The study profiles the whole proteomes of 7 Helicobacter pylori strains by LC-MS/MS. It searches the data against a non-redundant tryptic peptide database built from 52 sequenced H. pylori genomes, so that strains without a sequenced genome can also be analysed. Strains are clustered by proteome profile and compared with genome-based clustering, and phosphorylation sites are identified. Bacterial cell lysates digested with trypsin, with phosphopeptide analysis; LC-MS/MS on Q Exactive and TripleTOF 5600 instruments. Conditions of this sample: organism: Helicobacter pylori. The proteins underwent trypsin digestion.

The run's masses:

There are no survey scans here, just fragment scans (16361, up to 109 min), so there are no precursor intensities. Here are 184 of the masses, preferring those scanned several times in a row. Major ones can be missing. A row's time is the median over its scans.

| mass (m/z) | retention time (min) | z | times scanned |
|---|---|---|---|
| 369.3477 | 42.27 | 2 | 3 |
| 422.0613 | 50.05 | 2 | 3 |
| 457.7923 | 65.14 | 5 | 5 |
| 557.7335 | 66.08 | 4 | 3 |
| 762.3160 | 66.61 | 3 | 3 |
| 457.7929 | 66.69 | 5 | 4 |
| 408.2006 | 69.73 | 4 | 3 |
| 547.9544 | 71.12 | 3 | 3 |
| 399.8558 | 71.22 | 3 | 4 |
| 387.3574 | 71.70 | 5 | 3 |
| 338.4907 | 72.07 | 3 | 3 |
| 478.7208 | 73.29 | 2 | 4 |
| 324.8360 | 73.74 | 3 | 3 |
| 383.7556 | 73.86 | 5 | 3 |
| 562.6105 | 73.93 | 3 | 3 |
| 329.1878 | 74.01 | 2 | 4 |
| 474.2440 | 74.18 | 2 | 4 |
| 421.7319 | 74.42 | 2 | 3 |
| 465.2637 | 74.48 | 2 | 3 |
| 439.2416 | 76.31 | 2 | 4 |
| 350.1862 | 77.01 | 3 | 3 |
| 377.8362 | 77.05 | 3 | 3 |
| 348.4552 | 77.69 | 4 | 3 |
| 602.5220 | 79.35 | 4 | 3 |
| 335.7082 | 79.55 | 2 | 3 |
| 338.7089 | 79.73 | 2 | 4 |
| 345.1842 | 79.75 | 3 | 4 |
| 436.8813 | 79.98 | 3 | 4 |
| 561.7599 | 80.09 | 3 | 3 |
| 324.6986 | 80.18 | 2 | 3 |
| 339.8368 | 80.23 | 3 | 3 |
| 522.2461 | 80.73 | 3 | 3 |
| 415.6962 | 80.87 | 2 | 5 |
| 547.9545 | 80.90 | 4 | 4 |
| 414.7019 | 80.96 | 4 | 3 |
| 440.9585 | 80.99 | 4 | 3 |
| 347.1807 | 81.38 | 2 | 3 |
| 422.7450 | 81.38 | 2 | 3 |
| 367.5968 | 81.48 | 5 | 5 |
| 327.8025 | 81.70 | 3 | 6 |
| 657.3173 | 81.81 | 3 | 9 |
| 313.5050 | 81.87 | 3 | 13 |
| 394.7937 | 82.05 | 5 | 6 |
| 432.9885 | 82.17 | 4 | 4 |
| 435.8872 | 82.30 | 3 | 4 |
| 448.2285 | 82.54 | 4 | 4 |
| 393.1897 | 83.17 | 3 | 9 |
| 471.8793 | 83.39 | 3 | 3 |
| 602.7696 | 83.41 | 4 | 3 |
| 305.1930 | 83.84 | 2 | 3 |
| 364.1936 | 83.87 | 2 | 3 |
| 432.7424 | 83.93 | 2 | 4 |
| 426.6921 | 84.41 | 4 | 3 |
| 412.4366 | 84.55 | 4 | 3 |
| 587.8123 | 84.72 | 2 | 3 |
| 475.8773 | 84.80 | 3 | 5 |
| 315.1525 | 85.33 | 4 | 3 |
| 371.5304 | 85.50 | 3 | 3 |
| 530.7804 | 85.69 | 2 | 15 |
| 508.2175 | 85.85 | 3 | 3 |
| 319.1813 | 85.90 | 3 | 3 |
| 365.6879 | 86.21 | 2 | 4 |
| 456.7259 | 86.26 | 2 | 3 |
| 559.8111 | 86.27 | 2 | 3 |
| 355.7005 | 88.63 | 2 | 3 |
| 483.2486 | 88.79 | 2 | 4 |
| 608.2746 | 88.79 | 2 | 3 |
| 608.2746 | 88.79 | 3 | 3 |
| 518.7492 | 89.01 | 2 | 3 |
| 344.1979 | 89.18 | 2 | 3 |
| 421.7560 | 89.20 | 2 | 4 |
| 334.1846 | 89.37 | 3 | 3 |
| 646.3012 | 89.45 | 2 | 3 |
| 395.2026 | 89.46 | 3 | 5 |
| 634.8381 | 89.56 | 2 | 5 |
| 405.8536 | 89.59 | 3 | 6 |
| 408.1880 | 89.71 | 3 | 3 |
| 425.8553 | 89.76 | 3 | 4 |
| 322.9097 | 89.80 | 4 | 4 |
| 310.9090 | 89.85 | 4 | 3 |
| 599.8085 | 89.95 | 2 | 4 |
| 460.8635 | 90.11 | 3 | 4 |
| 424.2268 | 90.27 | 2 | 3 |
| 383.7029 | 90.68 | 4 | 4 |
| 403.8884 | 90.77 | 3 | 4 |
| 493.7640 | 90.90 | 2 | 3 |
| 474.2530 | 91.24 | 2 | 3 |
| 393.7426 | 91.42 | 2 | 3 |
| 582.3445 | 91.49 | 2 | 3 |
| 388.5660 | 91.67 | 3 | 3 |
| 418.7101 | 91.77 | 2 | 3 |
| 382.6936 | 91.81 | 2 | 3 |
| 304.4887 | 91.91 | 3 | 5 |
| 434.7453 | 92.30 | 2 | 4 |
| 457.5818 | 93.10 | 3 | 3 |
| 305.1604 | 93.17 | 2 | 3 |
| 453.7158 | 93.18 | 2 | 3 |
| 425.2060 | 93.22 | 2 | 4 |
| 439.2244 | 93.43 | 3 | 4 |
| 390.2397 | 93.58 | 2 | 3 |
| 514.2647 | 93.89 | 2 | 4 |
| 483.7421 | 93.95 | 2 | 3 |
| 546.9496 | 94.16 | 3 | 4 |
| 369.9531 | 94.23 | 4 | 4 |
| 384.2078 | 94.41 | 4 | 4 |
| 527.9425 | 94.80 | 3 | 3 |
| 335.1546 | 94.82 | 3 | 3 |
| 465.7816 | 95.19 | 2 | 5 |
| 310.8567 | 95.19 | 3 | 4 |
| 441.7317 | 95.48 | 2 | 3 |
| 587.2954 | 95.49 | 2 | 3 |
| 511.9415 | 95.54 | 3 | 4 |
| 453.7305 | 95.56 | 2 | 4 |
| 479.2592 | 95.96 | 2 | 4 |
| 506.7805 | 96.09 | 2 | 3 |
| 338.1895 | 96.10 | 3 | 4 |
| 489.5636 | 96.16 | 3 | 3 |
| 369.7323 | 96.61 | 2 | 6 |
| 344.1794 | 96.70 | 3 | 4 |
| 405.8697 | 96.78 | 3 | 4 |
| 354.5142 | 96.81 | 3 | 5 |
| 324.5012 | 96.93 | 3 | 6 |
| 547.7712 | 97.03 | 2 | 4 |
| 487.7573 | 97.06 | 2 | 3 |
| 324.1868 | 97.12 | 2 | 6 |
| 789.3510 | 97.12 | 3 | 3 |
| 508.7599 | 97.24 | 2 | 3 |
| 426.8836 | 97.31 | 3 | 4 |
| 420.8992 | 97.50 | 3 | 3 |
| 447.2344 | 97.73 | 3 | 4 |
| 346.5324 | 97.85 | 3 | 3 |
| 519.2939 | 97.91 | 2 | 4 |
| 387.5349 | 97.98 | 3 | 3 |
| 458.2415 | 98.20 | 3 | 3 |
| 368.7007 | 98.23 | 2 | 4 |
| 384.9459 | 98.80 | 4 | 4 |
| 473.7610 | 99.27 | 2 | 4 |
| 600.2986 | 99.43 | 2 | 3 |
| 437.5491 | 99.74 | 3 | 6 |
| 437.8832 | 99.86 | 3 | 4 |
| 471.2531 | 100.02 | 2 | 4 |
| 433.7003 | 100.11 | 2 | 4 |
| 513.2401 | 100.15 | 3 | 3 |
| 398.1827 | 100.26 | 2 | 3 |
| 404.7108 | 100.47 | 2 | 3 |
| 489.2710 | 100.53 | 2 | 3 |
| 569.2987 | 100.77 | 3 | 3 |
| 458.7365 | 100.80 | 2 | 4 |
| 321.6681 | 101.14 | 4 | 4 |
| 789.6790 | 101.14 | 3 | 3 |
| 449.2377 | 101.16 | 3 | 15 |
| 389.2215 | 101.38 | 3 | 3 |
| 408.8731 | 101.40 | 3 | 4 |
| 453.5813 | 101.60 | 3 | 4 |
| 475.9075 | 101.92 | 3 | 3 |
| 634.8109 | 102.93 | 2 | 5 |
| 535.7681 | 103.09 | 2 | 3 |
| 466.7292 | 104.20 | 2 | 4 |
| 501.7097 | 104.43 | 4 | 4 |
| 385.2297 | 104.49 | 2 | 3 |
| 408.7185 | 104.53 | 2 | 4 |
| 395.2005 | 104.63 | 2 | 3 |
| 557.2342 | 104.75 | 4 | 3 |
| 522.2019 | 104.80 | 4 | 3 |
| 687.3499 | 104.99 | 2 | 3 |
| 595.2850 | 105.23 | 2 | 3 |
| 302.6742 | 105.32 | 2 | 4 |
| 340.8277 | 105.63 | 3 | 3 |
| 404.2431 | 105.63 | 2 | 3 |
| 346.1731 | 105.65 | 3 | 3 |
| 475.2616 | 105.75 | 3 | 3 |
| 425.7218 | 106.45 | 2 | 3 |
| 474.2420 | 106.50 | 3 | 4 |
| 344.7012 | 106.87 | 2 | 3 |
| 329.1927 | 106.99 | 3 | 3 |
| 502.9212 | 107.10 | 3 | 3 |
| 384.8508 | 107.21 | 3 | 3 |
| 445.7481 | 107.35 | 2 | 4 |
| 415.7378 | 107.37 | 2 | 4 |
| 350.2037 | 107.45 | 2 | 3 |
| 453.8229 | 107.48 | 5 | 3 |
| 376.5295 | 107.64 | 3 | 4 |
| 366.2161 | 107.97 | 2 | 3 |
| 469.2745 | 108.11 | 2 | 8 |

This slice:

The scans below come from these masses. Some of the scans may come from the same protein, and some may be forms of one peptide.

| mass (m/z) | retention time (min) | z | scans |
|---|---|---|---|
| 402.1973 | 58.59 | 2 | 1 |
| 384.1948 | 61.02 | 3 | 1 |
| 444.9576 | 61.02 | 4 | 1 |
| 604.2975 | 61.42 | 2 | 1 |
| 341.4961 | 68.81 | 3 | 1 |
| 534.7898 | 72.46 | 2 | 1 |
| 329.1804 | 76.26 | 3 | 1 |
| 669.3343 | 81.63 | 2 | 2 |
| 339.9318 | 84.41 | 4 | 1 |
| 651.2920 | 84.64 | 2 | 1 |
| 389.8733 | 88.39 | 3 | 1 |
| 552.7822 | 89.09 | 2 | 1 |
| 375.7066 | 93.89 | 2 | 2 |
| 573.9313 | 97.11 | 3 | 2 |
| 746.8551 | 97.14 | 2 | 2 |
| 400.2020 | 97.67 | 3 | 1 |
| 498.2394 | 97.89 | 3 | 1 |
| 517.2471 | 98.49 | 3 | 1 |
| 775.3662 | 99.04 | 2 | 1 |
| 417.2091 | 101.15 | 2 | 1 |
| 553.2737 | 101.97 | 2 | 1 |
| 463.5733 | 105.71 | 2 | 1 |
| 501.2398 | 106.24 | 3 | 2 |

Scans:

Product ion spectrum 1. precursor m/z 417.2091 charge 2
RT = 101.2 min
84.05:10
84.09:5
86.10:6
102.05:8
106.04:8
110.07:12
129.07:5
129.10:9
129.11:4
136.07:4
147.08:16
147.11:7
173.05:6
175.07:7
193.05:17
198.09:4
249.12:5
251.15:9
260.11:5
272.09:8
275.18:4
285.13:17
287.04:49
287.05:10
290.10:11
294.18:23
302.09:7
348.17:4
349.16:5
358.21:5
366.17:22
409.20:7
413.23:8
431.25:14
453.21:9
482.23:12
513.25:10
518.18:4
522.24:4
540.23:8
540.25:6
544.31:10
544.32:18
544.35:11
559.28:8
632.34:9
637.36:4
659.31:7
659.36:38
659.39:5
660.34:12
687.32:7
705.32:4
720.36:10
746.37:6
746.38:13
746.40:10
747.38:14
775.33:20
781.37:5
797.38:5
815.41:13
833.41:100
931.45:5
Annotation: 147.11 -> y1; 294.18 -> y2; 431.25 -> y3; 544.32 -> y4; 659.36 -> y5; 746.38 -> y6; 175.07 -> b2; 290.10 -> b3; 687.32 -> b6; 413.23 -> y3-H2O; 272.09 -> b3-H2O; 522.24 -> b5-H2O; 147.08 -> a2; 659.31 -> a6; 833.41 -> p; 453.21 -> int(SDIH); 513.25 -> int(DIHF); 86.10 -> Imm-L/I; 110.07 -> Imm-H
ID: SSDIHFK - firm

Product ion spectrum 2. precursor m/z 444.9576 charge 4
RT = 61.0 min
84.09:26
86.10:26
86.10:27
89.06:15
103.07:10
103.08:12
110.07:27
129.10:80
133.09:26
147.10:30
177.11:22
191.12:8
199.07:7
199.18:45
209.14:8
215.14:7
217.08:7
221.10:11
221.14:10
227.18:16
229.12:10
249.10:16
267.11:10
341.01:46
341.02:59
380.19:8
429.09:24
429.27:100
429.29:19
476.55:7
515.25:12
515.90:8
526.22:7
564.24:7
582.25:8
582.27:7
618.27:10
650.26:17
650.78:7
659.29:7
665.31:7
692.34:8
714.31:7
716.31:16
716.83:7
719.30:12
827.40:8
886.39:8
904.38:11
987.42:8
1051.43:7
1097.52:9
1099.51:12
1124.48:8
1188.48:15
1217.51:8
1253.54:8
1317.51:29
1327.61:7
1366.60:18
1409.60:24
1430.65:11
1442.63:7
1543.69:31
Annotation: no assignments
ID: no confident match

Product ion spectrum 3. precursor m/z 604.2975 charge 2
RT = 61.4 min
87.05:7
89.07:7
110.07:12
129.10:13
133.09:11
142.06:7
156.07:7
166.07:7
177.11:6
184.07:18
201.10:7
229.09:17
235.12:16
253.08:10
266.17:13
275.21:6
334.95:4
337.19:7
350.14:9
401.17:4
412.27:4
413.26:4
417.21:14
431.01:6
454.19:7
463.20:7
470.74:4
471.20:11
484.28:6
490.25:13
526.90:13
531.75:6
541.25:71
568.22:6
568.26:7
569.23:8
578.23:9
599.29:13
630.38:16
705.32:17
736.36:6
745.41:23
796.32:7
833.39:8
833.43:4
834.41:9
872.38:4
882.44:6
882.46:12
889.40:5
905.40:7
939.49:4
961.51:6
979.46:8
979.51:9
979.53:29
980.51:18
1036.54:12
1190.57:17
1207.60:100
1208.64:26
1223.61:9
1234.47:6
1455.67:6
Annotation: 275.21 -> y2; 412.27 -> y3; 630.38 -> y5; 745.41 -> y6; 882.46 -> y7; 979.51 -> y8; 229.09 -> b2; 463.20 -> b4; 578.23 -> b5; 796.32 -> b7; 129.10 -> y1-H2O; 961.51 -> y8-H2O; 201.10 -> a2; 110.07 -> Imm-H
ID: (cam)-GNPHDFAHKK - fair

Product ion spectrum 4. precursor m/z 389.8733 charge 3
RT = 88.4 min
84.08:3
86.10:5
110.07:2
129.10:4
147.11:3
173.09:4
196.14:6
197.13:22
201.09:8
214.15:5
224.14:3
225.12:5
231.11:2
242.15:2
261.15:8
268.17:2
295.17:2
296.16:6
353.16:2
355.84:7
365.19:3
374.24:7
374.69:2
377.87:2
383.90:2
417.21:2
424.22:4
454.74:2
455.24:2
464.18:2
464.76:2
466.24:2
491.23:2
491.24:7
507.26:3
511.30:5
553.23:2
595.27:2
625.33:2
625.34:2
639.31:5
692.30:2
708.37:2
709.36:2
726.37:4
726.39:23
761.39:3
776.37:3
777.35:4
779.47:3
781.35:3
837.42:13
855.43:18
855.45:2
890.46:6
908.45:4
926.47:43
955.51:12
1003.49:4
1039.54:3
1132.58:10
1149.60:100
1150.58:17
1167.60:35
Annotation: 147.11 -> y1; 261.15 -> y2; 374.24 -> y3; 511.30 -> y4; 625.34 -> y5; 726.39 -> y6; 855.43 -> y7; 926.47 -> y8; 1039.54 -> y9; 242.15 -> b2; 129.10 -> y1-H2O; 708.37 -> y6-H2O; 709.36 -> y6-NH3; 837.42 -> y7-H2O; 908.45 -> y8-H2O; 224.14 -> b2-H2O; 225.12 -> b2-NH3; 295.17 -> b3-H2O; 296.16 -> b3-NH3; 424.22 -> b4-H2O; 639.31 -> b6-H2O; 776.37 -> b7-H2O; 777.35 -> b7-NH3; 1003.49 -> b9-H2O; 214.15 -> a2; 1167.60 -> p; 353.16 -> int(TNH); 365.19 -> int(NHL); 466.24 -> int(TNHL); 86.10 -> Imm-L/I; 110.07 -> Imm-H
ID: QLAETNHLNK - firm

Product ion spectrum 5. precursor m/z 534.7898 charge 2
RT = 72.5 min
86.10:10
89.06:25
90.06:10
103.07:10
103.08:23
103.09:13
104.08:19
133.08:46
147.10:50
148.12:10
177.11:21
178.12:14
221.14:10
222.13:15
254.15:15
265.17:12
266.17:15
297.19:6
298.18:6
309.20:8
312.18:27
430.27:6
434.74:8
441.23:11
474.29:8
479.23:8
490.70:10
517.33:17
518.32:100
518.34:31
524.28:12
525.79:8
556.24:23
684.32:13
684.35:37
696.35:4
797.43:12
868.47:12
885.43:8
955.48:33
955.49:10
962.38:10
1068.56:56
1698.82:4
Annotation: 312.18 -> y2; 556.24 -> y4; 684.35 -> y5; 797.43 -> y6; 868.47 -> y7; 434.74 -> y7^2; 955.49 -> y8; 254.15 -> b3-H2O; 525.79 -> p-H2O^2
ID: ISAIKDEHR - firm

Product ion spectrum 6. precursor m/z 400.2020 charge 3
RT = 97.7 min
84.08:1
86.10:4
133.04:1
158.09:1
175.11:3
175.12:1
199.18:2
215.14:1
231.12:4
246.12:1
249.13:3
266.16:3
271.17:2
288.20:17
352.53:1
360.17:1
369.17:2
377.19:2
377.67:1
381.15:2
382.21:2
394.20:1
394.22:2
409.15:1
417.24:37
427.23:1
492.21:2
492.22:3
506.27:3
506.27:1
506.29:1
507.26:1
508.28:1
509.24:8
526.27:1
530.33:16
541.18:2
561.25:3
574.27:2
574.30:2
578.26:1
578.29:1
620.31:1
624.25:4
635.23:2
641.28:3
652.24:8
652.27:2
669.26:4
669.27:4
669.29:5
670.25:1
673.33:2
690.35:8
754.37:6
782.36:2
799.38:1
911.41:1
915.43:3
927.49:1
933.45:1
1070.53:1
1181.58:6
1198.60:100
Annotation: 288.20 -> y2; 417.24 -> y3; 530.33 -> y4; 690.35 -> y5; 933.45 -> y7; 1070.53 -> y8; 266.16 -> b2; 394.22 -> b3; 509.24 -> b4; 669.29 -> b5; 782.36 -> b6; 911.41 -> b7; 158.09 -> y1-NH3; 271.17 -> y2-NH3; 673.33 -> y5-NH3; 915.43 -> y7-H2O; 249.13 -> b2-NH3; 377.19 -> b3-NH3; 492.22 -> b4-NH3; 246.12 -> b4-H2O^2; 652.24 -> b5-NH3; 641.28 -> a5; 394.20 -> p-H2O^3; 1198.60 -> p; 381.15 -> int(HQD); 541.18 -> int(HQDC(cam)); 84.08 -> Imm-K-NH3; 86.10 -> Imm-L/I
ID: KHQDC(cam)IELR - firm

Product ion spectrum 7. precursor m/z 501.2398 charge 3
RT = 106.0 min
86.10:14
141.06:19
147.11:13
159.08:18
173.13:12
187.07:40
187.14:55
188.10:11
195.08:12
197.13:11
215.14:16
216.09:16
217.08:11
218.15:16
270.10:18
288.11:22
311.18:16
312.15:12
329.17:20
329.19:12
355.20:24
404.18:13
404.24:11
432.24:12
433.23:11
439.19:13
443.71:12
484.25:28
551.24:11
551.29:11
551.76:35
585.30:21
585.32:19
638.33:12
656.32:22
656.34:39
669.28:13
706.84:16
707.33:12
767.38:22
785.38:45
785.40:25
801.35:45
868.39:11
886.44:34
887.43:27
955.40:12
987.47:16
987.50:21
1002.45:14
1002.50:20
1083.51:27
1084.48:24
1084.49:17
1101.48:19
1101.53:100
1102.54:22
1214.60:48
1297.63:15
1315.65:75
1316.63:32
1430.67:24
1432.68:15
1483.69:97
Annotation: 147.11 -> y1; 218.15 -> y2; 484.25 -> y4; 585.30 -> y5; 656.34 -> y6; 785.38 -> y7; 443.71 -> y8^2; 987.47 -> y9; 1101.53 -> y10; 1214.60 -> y11; 1315.65 -> y12; 1430.67 -> y13; 187.07 -> b2; 638.33 -> y6-H2O; 767.38 -> y7-H2O; 1083.51 -> y10-H2O; 1084.49 -> y10-NH3; 1297.63 -> y12-H2O; 706.84 -> y13-H2O^2; 707.33 -> y13-NH3^2; 270.10 -> b3-H2O; 159.08 -> a2; 217.08 -> int(DT)
ID: ADTINTTEATHEAK - firm

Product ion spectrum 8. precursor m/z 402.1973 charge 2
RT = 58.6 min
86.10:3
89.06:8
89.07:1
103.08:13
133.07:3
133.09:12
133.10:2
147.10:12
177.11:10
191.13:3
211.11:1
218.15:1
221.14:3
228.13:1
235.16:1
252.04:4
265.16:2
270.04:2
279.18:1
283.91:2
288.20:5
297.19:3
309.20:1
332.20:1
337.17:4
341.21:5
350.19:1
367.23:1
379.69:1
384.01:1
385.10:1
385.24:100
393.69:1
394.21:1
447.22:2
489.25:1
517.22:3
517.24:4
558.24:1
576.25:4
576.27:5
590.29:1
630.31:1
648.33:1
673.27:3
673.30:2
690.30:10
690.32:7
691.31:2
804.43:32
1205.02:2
Annotation: 218.15 -> y2; 332.20 -> y3; 447.22 -> y4; 576.27 -> y5; 690.30 -> y6; 228.13 -> b2; 673.27 -> y6-NH3; 211.11 -> b2-NH3; 393.69 -> p-NH3^2; 86.10 -> Imm-L/I
ID: INEDNAK - good

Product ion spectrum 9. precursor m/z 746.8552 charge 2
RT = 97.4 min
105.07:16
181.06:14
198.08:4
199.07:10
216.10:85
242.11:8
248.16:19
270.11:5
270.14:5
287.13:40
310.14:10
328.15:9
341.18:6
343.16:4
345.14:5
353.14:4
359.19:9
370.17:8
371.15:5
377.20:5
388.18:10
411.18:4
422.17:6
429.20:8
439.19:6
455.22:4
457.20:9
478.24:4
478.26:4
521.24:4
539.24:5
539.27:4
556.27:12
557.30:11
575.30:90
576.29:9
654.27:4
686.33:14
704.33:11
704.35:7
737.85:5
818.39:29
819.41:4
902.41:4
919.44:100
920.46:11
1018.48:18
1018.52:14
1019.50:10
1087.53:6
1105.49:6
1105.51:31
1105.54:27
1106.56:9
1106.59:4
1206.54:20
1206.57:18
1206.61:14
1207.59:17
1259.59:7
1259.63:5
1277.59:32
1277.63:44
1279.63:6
Annotation: 248.16 -> y2; 377.20 -> y3; 575.30 -> y5; 704.35 -> y6; 818.39 -> y7; 919.44 -> y8; 1018.52 -> y9; 1105.54 -> y10; 1206.57 -> y11; 1277.63 -> y12; 216.10 -> b2; 287.13 -> b3; 388.18 -> b4; 359.19 -> y3-H2O; 557.30 -> y5-H2O; 686.33 -> y6-H2O; 902.41 -> y8-NH3; 1087.53 -> y10-H2O; 1259.63 -> y12-H2O; 198.08 -> b2-H2O; 199.07 -> b2-NH3; 270.11 -> b3-NH3; 370.17 -> b4-H2O; 371.15 -> b4-NH3; 457.20 -> b5-H2O; 556.27 -> b6-H2O; 737.85 -> p-H2O^2; 310.14 -> int(EPT-H2O); 328.15 -> int(EPT); 345.14 -> int(TNE); 429.20 -> int(PTET)
ID: SQATSVTNEPTETK - firm

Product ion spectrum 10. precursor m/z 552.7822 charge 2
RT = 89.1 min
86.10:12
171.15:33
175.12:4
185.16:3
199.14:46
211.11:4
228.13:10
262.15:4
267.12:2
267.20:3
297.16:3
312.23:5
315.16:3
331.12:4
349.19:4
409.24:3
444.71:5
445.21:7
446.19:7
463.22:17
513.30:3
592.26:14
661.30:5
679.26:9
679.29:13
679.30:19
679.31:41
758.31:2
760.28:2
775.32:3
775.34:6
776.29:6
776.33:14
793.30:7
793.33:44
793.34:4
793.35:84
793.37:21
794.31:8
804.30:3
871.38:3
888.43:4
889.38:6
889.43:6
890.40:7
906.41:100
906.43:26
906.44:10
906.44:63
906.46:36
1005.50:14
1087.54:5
Annotation: 175.12 -> y1; 262.15 -> y2; 349.19 -> y3; 463.22 -> y4; 592.26 -> y5; 679.30 -> y6; 793.34 -> y7; 906.43 -> y8; 1005.50 -> y9; 199.14 -> b2; 312.23 -> b3; 513.30 -> b5; 445.21 -> y4-H2O; 446.19 -> y4-NH3; 661.30 -> y6-H2O; 775.34 -> y7-H2O; 776.33 -> y7-NH3; 888.43 -> y8-H2O; 444.71 -> y8-H2O^2; 409.24 -> b4-NH3; 171.15 -> a2; 331.12 -> int(NSE)
ID: VVINSENSSR - firm

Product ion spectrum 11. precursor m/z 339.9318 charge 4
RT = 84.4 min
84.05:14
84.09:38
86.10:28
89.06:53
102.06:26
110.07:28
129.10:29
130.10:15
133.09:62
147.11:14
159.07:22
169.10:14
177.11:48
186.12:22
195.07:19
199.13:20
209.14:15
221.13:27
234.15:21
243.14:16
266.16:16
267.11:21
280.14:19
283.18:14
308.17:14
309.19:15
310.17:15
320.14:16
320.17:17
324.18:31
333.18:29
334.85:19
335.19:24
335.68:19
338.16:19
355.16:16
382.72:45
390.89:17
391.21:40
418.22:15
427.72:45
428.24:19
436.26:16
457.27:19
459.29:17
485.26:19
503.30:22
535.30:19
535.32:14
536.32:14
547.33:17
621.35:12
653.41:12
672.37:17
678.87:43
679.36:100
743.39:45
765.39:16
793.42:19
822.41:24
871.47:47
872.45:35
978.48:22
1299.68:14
Annotation: 147.11 -> y1; 335.19 -> y3; 535.32 -> y5; 672.37 -> y6; 743.39 -> y7; 872.45 -> y8; 243.14 -> b4^2; 822.41 -> b7; 129.10 -> y1-H2O; 418.22 -> y4-H2O; 427.72 -> y8-H2O^2; 355.16 -> b3-NH3; 335.68 -> p-NH3^4; 678.87 -> p^2; 86.10 -> Imm-L/I; 102.06 -> Imm-E; 110.07 -> Imm-H
ID: (cam)-GEKLEAHVTTSK - tentative; GEK(cam)LEAHVTTSK - speculative; GE(cam)KLEAHVTTSK - speculative
Too few site-determining ions to place the modification firmly.

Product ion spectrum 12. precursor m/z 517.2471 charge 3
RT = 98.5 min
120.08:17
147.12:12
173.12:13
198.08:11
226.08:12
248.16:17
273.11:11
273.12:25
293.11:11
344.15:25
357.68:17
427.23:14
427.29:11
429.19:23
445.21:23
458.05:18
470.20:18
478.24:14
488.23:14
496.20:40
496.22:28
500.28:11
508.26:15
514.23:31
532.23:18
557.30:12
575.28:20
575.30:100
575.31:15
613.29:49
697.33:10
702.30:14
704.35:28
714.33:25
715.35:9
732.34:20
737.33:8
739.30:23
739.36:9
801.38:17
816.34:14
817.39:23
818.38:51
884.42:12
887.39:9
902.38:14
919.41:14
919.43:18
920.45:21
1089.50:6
Relative to scan 9, the neutral mass is about 57.02 Da heavier. Recurring here: scan 9's y2, y5, y6, y7 and y8. Moved by the same mass: that scan's b2 to 273.12, b3 to 344.15, b4 to 445.21.
Annotation: 248.16 -> y2; 478.24 -> y4; 575.30 -> y5; 704.35 -> y6; 818.38 -> y7; 919.43 -> y8; 273.12 -> b2; 344.15 -> b3; 445.21 -> b4; 532.23 -> b5; 732.34 -> b7; 557.30 -> y5-H2O; 514.23 -> b5-H2O; 613.29 -> b6-H2O; 714.33 -> b7-H2O
ID: (cam)-SQATSVTNEPTETK - fair

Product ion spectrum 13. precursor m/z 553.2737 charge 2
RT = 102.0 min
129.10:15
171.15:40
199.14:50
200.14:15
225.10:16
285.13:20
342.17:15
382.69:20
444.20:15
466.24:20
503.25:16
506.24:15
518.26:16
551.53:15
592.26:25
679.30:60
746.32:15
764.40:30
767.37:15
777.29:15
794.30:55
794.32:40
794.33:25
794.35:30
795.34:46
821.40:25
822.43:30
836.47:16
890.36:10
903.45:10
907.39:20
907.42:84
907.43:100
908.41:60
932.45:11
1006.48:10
Relative to scan 10, this peptide measures about 0.98 Da heavier. Recurring here: scan 10's b2 and y6. Shifted by that mass: scan 10's y7 to 794.33, y8 to 907.42, y9 to 1006.48.
Annotation: 679.30 -> y6; 794.33 -> y7; 907.42 -> y8; 1006.48 -> y9; 199.14 -> b2; 171.15 -> a2
ID: VVIN(deam)SENSSR - firm

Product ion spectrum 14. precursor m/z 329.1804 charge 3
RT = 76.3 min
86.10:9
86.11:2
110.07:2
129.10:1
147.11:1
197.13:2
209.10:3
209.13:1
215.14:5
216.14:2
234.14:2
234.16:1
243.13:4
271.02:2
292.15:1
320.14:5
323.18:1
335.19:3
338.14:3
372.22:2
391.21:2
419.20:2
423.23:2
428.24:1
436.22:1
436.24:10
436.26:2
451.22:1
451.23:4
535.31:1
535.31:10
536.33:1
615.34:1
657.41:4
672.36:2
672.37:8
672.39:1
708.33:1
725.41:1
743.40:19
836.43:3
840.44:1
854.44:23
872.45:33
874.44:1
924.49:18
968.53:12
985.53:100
Annotation: 147.11 -> y1; 234.14 -> y2; 335.19 -> y3; 436.24 -> y4; 535.31 -> y5; 672.37 -> y6; 743.40 -> y7; 872.45 -> y8; 243.13 -> b2; 451.23 -> b4; 129.10 -> y1-H2O; 216.14 -> y2-H2O; 854.44 -> y8-H2O; 215.14 -> a2; 423.23 -> a4; 323.18 -> p-H2O^3; 985.53 -> p; 209.10 -> int(AH); 320.14 -> int(EAH-H2O); 338.14 -> int(EAH); 86.10 -> Imm-L/I; 110.07 -> Imm-H
ID: LEAHVTTSK - firm

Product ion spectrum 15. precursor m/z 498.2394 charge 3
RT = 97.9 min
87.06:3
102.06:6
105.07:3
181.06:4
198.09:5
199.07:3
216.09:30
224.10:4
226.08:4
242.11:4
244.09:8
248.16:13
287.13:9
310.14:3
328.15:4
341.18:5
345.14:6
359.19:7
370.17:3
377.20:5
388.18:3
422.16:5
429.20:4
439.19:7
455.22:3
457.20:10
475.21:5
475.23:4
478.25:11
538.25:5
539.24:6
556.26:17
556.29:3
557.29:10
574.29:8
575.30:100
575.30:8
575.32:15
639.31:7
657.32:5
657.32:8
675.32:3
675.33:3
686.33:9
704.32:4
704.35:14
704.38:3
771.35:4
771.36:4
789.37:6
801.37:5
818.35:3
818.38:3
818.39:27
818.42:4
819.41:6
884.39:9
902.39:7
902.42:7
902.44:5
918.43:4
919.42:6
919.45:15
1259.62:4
The same neutral mass as scan 9, in a different charge state and at about the same time. The peaks in common include scan 9's b2, b4, y2, y3, y5, y6, y7 and y8.
Annotation: 248.16 -> y2; 377.20 -> y3; 478.25 -> y4; 575.30 -> y5; 704.35 -> y6; 818.39 -> y7; 919.45 -> y8; 639.31 -> y12^2; 216.09 -> b2; 388.18 -> b4; 475.21 -> b5; 574.29 -> b6; 675.33 -> b7; 789.37 -> b8; 918.43 -> b9; 359.19 -> y3-H2O; 557.29 -> y5-H2O; 686.33 -> y6-H2O; 801.37 -> y7-NH3; 902.42 -> y8-NH3; 1259.62 -> y12-H2O; 198.09 -> b2-H2O; 199.07 -> b2-NH3; 370.17 -> b4-H2O; 457.20 -> b5-H2O; 556.26 -> b6-H2O; 657.32 -> b7-H2O; 771.36 -> b8-H2O; 226.08 -> int(NE-H2O); 244.09 -> int(NE); 310.14 -> int(EPT-H2O); 328.15 -> int(EPT); 87.06 -> Imm-N; 102.06 -> Imm-E
ID: SQATSVTNEPTETK - firm

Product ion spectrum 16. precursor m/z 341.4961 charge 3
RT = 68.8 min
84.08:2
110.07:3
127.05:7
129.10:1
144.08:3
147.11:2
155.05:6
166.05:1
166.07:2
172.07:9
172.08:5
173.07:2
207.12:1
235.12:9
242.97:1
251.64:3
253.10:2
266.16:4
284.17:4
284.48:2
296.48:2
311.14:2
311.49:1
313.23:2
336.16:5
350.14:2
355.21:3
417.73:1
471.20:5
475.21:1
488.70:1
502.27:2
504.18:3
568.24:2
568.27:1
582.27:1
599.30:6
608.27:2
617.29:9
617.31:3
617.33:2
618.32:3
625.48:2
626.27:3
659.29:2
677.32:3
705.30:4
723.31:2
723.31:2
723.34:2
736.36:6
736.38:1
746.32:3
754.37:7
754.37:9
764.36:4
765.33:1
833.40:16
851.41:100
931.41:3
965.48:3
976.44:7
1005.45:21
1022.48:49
Annotation: 147.11 -> y1; 284.17 -> y2; 355.21 -> y3; 502.27 -> y4; 251.64 -> y4^2; 617.31 -> y5; 754.37 -> y6; 851.41 -> y7; 284.48 -> y7^3; 129.10 -> y1-H2O; 599.30 -> y5-H2O; 736.36 -> y6-H2O; 833.40 -> y7-H2O; 155.05 -> b2-NH3; 504.18 -> b5-NH3; 1022.48 -> p; 235.12 -> int(PH); 350.14 -> int(PHD); 471.20 -> int(HDFA); 110.07 -> Imm-H
ID: GNPHDFAHK - firm

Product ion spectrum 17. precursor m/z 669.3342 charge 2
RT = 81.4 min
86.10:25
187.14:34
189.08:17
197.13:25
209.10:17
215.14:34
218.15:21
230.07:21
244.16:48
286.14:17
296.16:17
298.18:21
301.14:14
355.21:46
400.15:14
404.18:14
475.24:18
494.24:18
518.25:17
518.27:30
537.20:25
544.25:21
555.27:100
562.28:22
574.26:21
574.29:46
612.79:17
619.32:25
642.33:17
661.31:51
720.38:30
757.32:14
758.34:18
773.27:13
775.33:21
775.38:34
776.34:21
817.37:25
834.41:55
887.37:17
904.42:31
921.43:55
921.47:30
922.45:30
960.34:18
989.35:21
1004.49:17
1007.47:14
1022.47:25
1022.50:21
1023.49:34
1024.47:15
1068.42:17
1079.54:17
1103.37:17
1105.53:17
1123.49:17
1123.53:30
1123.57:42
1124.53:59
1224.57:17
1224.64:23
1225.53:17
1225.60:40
Annotation: 218.15 -> y2; 355.21 -> y3; 518.27 -> y4; 619.32 -> y5; 720.38 -> y6; 834.41 -> y7; 921.43 -> y8; 1022.50 -> y9; 1123.53 -> y10; 562.28 -> y10^2; 1224.57 -> y11; 612.79 -> y11^2; 215.14 -> b2; 817.37 -> y7-NH3; 904.42 -> y8-NH3; 1004.49 -> y9-H2O; 1105.53 -> y10-H2O; 197.13 -> b2-H2O; 187.14 -> a2; 86.10 -> Imm-L/I
ID: ITTTSNTTYHAK - firm

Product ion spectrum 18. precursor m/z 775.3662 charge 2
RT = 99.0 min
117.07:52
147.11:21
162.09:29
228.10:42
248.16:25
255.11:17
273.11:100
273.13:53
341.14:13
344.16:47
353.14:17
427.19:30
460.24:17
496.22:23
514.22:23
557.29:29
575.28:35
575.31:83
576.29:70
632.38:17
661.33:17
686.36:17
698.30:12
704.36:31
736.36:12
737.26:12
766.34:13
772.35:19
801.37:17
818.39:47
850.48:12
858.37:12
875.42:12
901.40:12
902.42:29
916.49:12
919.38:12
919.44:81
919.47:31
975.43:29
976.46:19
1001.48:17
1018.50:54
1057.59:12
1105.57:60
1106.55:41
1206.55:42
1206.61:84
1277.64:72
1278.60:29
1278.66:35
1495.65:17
Compared with scan 15, the neutral mass is about 57.02 Da heavier. The peaks in common include that scan's y2, y5, y6, y7 and y8. Shifted by that mass: that scan's b2 to 273.11, b9 to 975.43.
Annotation: 147.11 -> y1; 248.16 -> y2; 575.31 -> y5; 704.36 -> y6; 818.39 -> y7; 919.44 -> y8; 1018.50 -> y9; 1206.61 -> y11; 1277.64 -> y12; 273.11 -> b2; 344.16 -> b3; 975.43 -> b9; 460.24 -> y4-H2O; 557.29 -> y5-H2O; 801.37 -> y7-NH3; 902.42 -> y8-NH3; 1001.48 -> y9-NH3; 255.11 -> b2-H2O; 427.19 -> b4-H2O; 514.22 -> b5-H2O; 117.07 -> a1; 341.14 -> int(NEP)
ID: (cam)-SQATSVTNEPTETK - fair

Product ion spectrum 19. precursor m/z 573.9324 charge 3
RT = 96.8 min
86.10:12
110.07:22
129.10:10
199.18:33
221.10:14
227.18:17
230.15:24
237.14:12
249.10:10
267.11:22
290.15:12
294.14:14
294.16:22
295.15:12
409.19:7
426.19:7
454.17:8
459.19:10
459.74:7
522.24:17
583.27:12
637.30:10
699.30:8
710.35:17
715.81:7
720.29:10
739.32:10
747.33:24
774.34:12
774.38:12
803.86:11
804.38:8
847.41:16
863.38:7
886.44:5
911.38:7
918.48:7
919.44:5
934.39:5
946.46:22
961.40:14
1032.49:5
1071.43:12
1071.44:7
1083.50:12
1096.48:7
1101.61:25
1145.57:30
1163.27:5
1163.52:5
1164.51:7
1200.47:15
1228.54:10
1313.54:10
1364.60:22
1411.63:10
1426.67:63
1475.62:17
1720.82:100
Annotation: 637.30 -> y5; 774.34 -> y6; 1096.48 -> y9; 1364.60 -> y11; 747.33 -> y12^2; 803.86 -> y13^2; 227.18 -> b2; 946.46 -> b8; 1083.50 -> b9; 1426.67 -> b12; 129.10 -> y1-H2O; 230.15 -> y2-CH4SO; 710.35 -> y6-CH4SO; 847.41 -> y7-CH4SO; 1032.49 -> y9-CH4SO; 1475.62 -> y12-H2O; 199.18 -> a2; 110.07 -> Imm-H
ID: IIEHMNAHHVEDM(ox)K - firm

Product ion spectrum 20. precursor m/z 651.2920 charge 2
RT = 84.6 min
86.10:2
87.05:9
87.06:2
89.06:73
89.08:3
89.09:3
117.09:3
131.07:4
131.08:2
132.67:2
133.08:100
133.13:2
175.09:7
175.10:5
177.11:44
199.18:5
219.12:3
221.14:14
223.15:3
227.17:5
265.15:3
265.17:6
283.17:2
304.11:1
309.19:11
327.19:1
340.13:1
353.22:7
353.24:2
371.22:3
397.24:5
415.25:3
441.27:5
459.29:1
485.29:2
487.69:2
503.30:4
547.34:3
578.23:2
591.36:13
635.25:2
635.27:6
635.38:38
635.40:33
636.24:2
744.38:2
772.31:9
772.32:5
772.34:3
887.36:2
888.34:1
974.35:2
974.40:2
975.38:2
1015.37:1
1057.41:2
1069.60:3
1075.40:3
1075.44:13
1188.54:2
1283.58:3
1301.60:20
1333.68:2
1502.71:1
Annotation: 578.23 -> y4; 635.25 -> y5; 772.32 -> y6; 887.36 -> y7; 487.69 -> y8^2; 1075.44 -> y9; 415.25 -> b4; 1057.41 -> y9-H2O; 397.24 -> b4-H2O; 199.18 -> a2; 87.06 -> Imm-N
ID: LLTSDHGNC(cam)ER - fair

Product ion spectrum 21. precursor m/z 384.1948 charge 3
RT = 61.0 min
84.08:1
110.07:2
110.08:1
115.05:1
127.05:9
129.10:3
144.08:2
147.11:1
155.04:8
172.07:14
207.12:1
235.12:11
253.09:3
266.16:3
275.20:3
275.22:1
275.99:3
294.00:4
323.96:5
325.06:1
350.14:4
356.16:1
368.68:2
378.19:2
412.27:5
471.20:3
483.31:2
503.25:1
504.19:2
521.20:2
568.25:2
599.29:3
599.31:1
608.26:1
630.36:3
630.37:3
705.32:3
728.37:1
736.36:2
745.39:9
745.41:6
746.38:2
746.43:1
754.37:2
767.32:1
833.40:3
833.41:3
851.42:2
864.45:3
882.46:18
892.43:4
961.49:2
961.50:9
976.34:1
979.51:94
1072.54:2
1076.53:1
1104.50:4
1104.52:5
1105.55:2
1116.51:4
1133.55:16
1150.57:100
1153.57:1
Against scan 16, this peptide measures about 128.10 Da heavier. Recurring here: scan 16's y1. Shifted by that mass: that scan's y2 to 412.27 (y3 here), y3 to 483.31 (y4 here), y4 to 630.37 (y5 here), y5 to 745.39 (y6 here), y6 to 882.46 (y7 here).
Annotation: 147.11 -> y1; 275.20 -> y2; 412.27 -> y3; 483.31 -> y4; 630.37 -> y5; 745.39 -> y6; 882.46 -> y7; 979.51 -> y8; 172.07 -> b2; 521.20 -> b5; 129.10 -> y1-H2O; 728.37 -> y6-NH3; 864.45 -> y7-H2O; 961.50 -> y8-H2O; 1076.53 -> y9-NH3; 155.04 -> b2-NH3; 504.19 -> b5-NH3; 144.08 -> a2; 378.19 -> p-H2O^3; 1150.57 -> p; 207.12 -> int(PH-CO); 235.12 -> int(PH); 253.09 -> int(HD); 266.16 -> int(HK); 350.14 -> int(PHD); 568.25 -> int(PHDFA); 84.08 -> Imm-K-NH3; 110.07 -> Imm-H
ID: GNPHDFAHKK - firm

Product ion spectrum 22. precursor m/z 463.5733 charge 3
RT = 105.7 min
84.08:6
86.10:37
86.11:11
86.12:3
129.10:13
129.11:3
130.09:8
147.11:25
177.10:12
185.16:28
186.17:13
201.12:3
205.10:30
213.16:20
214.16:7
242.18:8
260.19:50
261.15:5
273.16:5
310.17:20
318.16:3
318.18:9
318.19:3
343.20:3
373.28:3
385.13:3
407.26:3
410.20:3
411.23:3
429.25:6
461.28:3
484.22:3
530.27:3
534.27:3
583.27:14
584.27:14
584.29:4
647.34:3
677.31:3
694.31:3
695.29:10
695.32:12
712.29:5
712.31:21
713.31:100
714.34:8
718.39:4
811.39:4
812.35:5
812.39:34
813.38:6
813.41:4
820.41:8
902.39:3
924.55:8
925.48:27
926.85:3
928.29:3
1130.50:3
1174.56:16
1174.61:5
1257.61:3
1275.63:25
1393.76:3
Annotation: 147.11 -> y1; 261.15 -> y2; 530.27 -> y9^2; 1174.56 -> y10; 1275.63 -> y11; 714.34 -> b6; 129.10 -> y1-H2O; 130.09 -> y1-NH3; 1257.61 -> y11-H2O; 583.27 -> b5-NH3; 812.35 -> b7-NH3; 86.10 -> Imm-L/I; 129.11 -> Imm-R
ID: ITN(deam)NRNDVSINK - good; ITNNRN(deam)DVSINK - speculative; ITNN(deam)RNDVSINK - speculative
Too few site-determining ions to place the modification firmly.

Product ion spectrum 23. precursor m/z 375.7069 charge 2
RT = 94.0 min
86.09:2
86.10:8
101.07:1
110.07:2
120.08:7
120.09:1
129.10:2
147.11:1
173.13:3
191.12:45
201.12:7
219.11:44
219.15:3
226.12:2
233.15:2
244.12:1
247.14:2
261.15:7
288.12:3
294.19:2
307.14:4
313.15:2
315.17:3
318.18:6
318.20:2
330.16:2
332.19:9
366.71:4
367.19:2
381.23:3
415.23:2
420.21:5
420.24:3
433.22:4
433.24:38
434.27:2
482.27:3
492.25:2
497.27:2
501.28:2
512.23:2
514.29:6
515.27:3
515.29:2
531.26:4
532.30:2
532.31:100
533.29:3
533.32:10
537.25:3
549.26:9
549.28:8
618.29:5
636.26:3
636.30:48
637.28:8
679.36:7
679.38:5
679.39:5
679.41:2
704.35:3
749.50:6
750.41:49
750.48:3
Annotation: 147.11 -> y1; 261.15 -> y2; 332.19 -> y3; 433.24 -> y4; 532.31 -> y5; 679.38 -> y6; 219.11 -> b2; 318.18 -> b3; 129.10 -> y1-H2O; 244.12 -> y2-NH3; 315.17 -> y3-NH3; 415.23 -> y4-H2O; 514.29 -> y5-H2O; 515.29 -> y5-NH3; 191.12 -> a2; 366.71 -> p-H2O^2; 367.19 -> p-NH3^2; 750.41 -> p; 173.13 -> int(VT-CO); 201.12 -> int(VT); 247.14 -> int(FV); 120.08 -> Imm-F
ID: AFVTANK - good

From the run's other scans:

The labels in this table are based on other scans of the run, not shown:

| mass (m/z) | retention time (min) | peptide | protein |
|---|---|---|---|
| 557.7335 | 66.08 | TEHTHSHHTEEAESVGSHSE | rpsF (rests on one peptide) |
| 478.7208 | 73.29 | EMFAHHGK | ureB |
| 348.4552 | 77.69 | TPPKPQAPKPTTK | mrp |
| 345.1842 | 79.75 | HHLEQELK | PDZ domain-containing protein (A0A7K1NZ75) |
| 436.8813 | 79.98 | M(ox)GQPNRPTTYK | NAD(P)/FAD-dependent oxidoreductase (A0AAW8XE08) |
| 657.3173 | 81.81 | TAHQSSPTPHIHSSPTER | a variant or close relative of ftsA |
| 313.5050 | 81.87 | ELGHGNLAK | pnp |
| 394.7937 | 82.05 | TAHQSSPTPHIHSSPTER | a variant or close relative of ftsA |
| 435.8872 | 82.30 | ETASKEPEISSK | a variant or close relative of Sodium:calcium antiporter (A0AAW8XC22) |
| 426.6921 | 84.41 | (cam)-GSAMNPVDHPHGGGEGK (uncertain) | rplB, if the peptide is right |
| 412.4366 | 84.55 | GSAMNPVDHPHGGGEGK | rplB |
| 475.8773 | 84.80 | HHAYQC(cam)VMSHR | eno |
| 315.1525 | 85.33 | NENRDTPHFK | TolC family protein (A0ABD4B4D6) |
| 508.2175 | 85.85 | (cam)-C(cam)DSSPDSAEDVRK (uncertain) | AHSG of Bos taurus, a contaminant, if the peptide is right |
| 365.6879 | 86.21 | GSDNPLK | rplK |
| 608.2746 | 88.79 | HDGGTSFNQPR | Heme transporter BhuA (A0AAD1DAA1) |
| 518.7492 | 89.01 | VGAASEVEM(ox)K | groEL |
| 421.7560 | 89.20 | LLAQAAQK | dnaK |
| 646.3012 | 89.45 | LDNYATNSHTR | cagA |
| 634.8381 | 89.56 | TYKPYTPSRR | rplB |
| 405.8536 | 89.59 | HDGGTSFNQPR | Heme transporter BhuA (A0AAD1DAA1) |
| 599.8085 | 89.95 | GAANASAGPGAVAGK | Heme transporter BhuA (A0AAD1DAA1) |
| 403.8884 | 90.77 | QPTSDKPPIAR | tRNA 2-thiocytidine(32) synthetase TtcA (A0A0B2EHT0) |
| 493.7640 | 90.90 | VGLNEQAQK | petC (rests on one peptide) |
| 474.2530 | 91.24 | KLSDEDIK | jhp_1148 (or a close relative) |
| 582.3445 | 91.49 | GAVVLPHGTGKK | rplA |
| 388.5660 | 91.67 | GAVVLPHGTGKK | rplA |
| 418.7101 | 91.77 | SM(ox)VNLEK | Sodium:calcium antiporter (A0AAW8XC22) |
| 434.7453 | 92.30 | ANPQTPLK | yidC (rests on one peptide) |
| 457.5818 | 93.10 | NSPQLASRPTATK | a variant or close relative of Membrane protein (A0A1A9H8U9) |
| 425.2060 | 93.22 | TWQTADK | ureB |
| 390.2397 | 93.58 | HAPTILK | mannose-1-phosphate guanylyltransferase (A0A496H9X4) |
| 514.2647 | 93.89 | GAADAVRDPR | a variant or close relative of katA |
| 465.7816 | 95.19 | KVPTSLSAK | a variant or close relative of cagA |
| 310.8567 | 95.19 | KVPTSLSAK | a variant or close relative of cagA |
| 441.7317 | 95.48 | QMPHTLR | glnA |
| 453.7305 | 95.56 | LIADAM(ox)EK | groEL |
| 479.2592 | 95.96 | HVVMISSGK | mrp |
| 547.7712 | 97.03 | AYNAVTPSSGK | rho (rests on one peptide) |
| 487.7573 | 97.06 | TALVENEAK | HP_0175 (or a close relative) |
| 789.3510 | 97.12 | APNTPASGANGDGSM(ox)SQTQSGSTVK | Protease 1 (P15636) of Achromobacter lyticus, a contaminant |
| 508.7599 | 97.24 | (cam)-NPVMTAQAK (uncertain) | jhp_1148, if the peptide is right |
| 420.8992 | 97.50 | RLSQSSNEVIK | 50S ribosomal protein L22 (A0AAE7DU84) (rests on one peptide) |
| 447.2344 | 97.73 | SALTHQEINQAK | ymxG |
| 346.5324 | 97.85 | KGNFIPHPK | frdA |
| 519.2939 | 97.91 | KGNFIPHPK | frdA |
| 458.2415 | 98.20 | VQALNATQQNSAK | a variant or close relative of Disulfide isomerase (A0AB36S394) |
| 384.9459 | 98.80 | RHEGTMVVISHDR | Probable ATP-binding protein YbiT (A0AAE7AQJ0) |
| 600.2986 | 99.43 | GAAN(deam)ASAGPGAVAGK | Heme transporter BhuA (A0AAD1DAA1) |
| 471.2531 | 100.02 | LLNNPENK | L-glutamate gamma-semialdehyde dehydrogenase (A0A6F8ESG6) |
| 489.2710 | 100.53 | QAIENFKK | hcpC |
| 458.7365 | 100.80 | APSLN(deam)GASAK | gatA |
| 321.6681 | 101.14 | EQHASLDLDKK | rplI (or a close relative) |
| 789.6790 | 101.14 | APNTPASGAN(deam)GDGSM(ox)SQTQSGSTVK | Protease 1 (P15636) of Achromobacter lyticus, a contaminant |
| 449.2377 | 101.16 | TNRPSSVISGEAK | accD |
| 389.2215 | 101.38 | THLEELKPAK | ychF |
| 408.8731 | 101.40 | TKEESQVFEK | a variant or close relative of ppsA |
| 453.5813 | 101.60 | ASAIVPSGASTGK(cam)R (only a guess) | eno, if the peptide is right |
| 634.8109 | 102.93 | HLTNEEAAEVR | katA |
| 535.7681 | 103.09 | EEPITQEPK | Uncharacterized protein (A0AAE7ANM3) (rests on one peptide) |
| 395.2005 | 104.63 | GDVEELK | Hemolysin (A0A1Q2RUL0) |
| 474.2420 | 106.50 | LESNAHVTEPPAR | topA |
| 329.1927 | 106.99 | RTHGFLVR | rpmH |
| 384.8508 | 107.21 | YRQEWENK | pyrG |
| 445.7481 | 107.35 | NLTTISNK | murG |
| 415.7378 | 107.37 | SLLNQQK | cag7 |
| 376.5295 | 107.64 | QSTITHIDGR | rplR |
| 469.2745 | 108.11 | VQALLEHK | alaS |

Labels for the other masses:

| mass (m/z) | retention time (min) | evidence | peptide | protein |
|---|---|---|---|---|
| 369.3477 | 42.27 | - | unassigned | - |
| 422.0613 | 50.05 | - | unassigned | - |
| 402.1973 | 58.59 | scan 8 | INEDNAK | NAD(P)/FAD-dependent oxidoreductase (A0AAW8XE08) |
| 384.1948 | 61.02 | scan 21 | GNPHDFAHKK | hugZ (or a close relative) |
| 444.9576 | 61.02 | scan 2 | unassigned | - |
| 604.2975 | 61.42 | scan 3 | (cam)-GNPHDFAHKK (uncertain) | hugZ (or a close relative), if the peptide is right |
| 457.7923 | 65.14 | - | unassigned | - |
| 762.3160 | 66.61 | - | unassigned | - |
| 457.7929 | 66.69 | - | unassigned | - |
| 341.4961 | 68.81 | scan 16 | GNPHDFAHK | hugZ (or a close relative) |
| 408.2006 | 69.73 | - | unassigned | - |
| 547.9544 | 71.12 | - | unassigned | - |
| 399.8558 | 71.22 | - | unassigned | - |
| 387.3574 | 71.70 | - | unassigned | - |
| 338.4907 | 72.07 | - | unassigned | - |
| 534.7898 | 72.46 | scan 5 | ISAIKDEHR | edd |
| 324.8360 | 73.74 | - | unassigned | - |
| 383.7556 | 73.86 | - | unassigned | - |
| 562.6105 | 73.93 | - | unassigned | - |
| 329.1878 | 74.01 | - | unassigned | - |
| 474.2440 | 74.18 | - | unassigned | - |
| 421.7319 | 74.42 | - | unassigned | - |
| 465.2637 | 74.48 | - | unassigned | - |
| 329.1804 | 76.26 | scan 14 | LEAHVTTSK | hopQ |
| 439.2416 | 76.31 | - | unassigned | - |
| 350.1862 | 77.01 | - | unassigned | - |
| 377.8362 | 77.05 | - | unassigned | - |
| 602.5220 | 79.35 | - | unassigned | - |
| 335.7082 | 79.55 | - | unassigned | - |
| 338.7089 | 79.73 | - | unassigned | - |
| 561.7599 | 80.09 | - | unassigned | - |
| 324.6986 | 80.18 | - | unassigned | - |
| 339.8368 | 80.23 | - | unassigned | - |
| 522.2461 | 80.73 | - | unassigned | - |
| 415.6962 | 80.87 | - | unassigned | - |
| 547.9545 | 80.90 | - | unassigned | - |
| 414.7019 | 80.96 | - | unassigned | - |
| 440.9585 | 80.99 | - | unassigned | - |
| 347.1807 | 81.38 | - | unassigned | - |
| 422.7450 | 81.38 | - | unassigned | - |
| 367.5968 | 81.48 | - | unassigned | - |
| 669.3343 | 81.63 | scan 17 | ITTTSNTTYHAK | NAD(P)/FAD-dependent oxidoreductase (A0AAW8XE08) |
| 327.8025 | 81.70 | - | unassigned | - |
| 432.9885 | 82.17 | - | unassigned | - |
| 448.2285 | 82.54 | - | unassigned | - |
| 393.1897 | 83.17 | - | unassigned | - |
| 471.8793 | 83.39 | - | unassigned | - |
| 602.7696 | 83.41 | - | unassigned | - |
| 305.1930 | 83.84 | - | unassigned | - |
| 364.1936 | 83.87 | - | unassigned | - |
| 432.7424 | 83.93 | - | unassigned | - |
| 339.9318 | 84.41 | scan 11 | (cam)-GEKLEAHVTTSK (uncertain) | hopQ, if the peptide is right |
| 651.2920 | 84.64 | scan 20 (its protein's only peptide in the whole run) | LLTSDHGNC(cam)ER (uncertain) | gpmI, if the peptide is right (rests on one peptide) |
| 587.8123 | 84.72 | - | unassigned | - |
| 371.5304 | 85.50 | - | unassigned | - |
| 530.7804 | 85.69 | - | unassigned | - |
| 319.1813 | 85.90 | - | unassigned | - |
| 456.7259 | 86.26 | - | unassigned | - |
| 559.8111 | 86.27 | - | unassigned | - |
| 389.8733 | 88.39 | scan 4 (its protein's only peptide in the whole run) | QLAETNHLNK | Laminin subunit alpha-2 (A0A7G1HNT9) (rests on one peptide) |
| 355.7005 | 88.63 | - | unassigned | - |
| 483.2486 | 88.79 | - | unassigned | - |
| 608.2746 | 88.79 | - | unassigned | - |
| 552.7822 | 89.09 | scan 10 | VVINSENSSR | a variant or close relative of uvrA |
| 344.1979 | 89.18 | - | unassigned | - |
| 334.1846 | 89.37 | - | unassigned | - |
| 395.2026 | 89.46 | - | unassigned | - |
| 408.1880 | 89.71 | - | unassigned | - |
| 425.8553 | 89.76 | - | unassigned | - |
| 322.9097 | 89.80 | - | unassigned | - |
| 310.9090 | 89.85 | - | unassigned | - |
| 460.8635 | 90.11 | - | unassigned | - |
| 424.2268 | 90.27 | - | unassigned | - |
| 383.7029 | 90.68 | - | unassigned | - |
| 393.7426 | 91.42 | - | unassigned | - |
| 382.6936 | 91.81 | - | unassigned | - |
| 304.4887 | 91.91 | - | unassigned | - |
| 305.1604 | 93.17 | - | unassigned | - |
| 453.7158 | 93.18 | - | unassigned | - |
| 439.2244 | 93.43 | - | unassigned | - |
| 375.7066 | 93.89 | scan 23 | AFVTANK | hom |
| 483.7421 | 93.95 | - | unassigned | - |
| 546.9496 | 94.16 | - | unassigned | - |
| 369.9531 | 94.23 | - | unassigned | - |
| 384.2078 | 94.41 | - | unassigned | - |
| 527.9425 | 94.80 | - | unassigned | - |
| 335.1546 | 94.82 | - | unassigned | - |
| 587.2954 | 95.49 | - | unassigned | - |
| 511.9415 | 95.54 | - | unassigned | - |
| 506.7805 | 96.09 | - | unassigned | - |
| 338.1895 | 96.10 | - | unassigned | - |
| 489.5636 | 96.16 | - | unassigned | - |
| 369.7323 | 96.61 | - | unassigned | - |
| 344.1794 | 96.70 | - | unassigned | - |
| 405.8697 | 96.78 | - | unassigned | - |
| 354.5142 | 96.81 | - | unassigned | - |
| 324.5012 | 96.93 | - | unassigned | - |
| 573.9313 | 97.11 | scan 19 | IIEHMNAHHVEDM(ox)K | hugZ |
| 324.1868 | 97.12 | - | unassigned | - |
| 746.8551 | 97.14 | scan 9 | SQATSVTNEPTETK | a variant or close relative of cagZeta |
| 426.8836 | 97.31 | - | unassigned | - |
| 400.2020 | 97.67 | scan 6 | KHQDC(cam)IELR | a variant or close relative of hom |
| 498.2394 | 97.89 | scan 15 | SQATSVTNEPTETK | a variant or close relative of cagZeta |
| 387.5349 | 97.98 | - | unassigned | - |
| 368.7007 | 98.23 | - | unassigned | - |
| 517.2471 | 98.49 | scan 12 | (cam)-SQATSVTNEPTETK (uncertain) | a variant or close relative of cagZeta, if the peptide is right |
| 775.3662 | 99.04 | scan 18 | (cam)-SQATSVTNEPTETK (uncertain) | a variant or close relative of cagZeta, if the peptide is right |
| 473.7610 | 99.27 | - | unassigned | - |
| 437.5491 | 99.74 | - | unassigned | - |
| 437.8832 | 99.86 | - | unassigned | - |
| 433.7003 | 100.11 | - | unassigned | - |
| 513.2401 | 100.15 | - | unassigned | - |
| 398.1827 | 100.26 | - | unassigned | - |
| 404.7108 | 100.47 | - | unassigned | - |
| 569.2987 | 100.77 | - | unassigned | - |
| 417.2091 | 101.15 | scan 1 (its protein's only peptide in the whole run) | SSDIHFK | minE (rests on one peptide) |
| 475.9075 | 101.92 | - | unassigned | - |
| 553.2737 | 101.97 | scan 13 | VVIN(deam)SENSSR | a variant or close relative of uvrA |
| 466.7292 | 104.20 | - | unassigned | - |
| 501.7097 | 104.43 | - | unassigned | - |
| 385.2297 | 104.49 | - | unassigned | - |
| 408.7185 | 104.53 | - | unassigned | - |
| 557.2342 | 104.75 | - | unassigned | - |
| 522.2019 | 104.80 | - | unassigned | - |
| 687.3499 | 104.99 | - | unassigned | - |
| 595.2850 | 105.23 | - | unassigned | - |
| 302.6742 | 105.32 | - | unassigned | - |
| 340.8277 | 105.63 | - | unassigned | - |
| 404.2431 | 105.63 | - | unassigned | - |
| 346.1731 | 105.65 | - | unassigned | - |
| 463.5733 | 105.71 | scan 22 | ITN(deam)NRNDVSINK (site uncertain) | ATP-dependent nuclease subunit B (A0ABD7CC44) |
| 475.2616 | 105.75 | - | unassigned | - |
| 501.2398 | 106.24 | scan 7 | ADTINTTEATHEAK | a variant or close relative of cagZeta |
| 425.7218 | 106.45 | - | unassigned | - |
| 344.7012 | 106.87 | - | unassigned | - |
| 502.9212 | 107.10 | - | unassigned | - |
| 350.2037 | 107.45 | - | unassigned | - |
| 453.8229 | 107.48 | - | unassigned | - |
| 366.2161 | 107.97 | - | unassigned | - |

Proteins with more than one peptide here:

- Scans 6 and 23: 2 peptides of Homoserine dehydrogenase (hom, P56429) or of its close relatives.
- Scans 7, 9 and 15: 2 peptides of CagZeta protein (cagZeta, E0WJ53) or of its close relatives. Scans 12 and 18 may belong here too.
- Scans 8 and 17: 2 peptides of NAD(P)/FAD-dependent oxidoreductase (RGC53_06330, A0AAW8XE08). These scans cover residues 113-124 and 199-205 of its 324 residues.
- Scans 16, 19 and 21: 3 peptides of Heme oxygenase HugZ (hugZ, O25087). These scans cover residues 5-18 and 242-251 of its 251 residues. 2 of the peptides could also come from a close relative. Scan 3 may belong here too.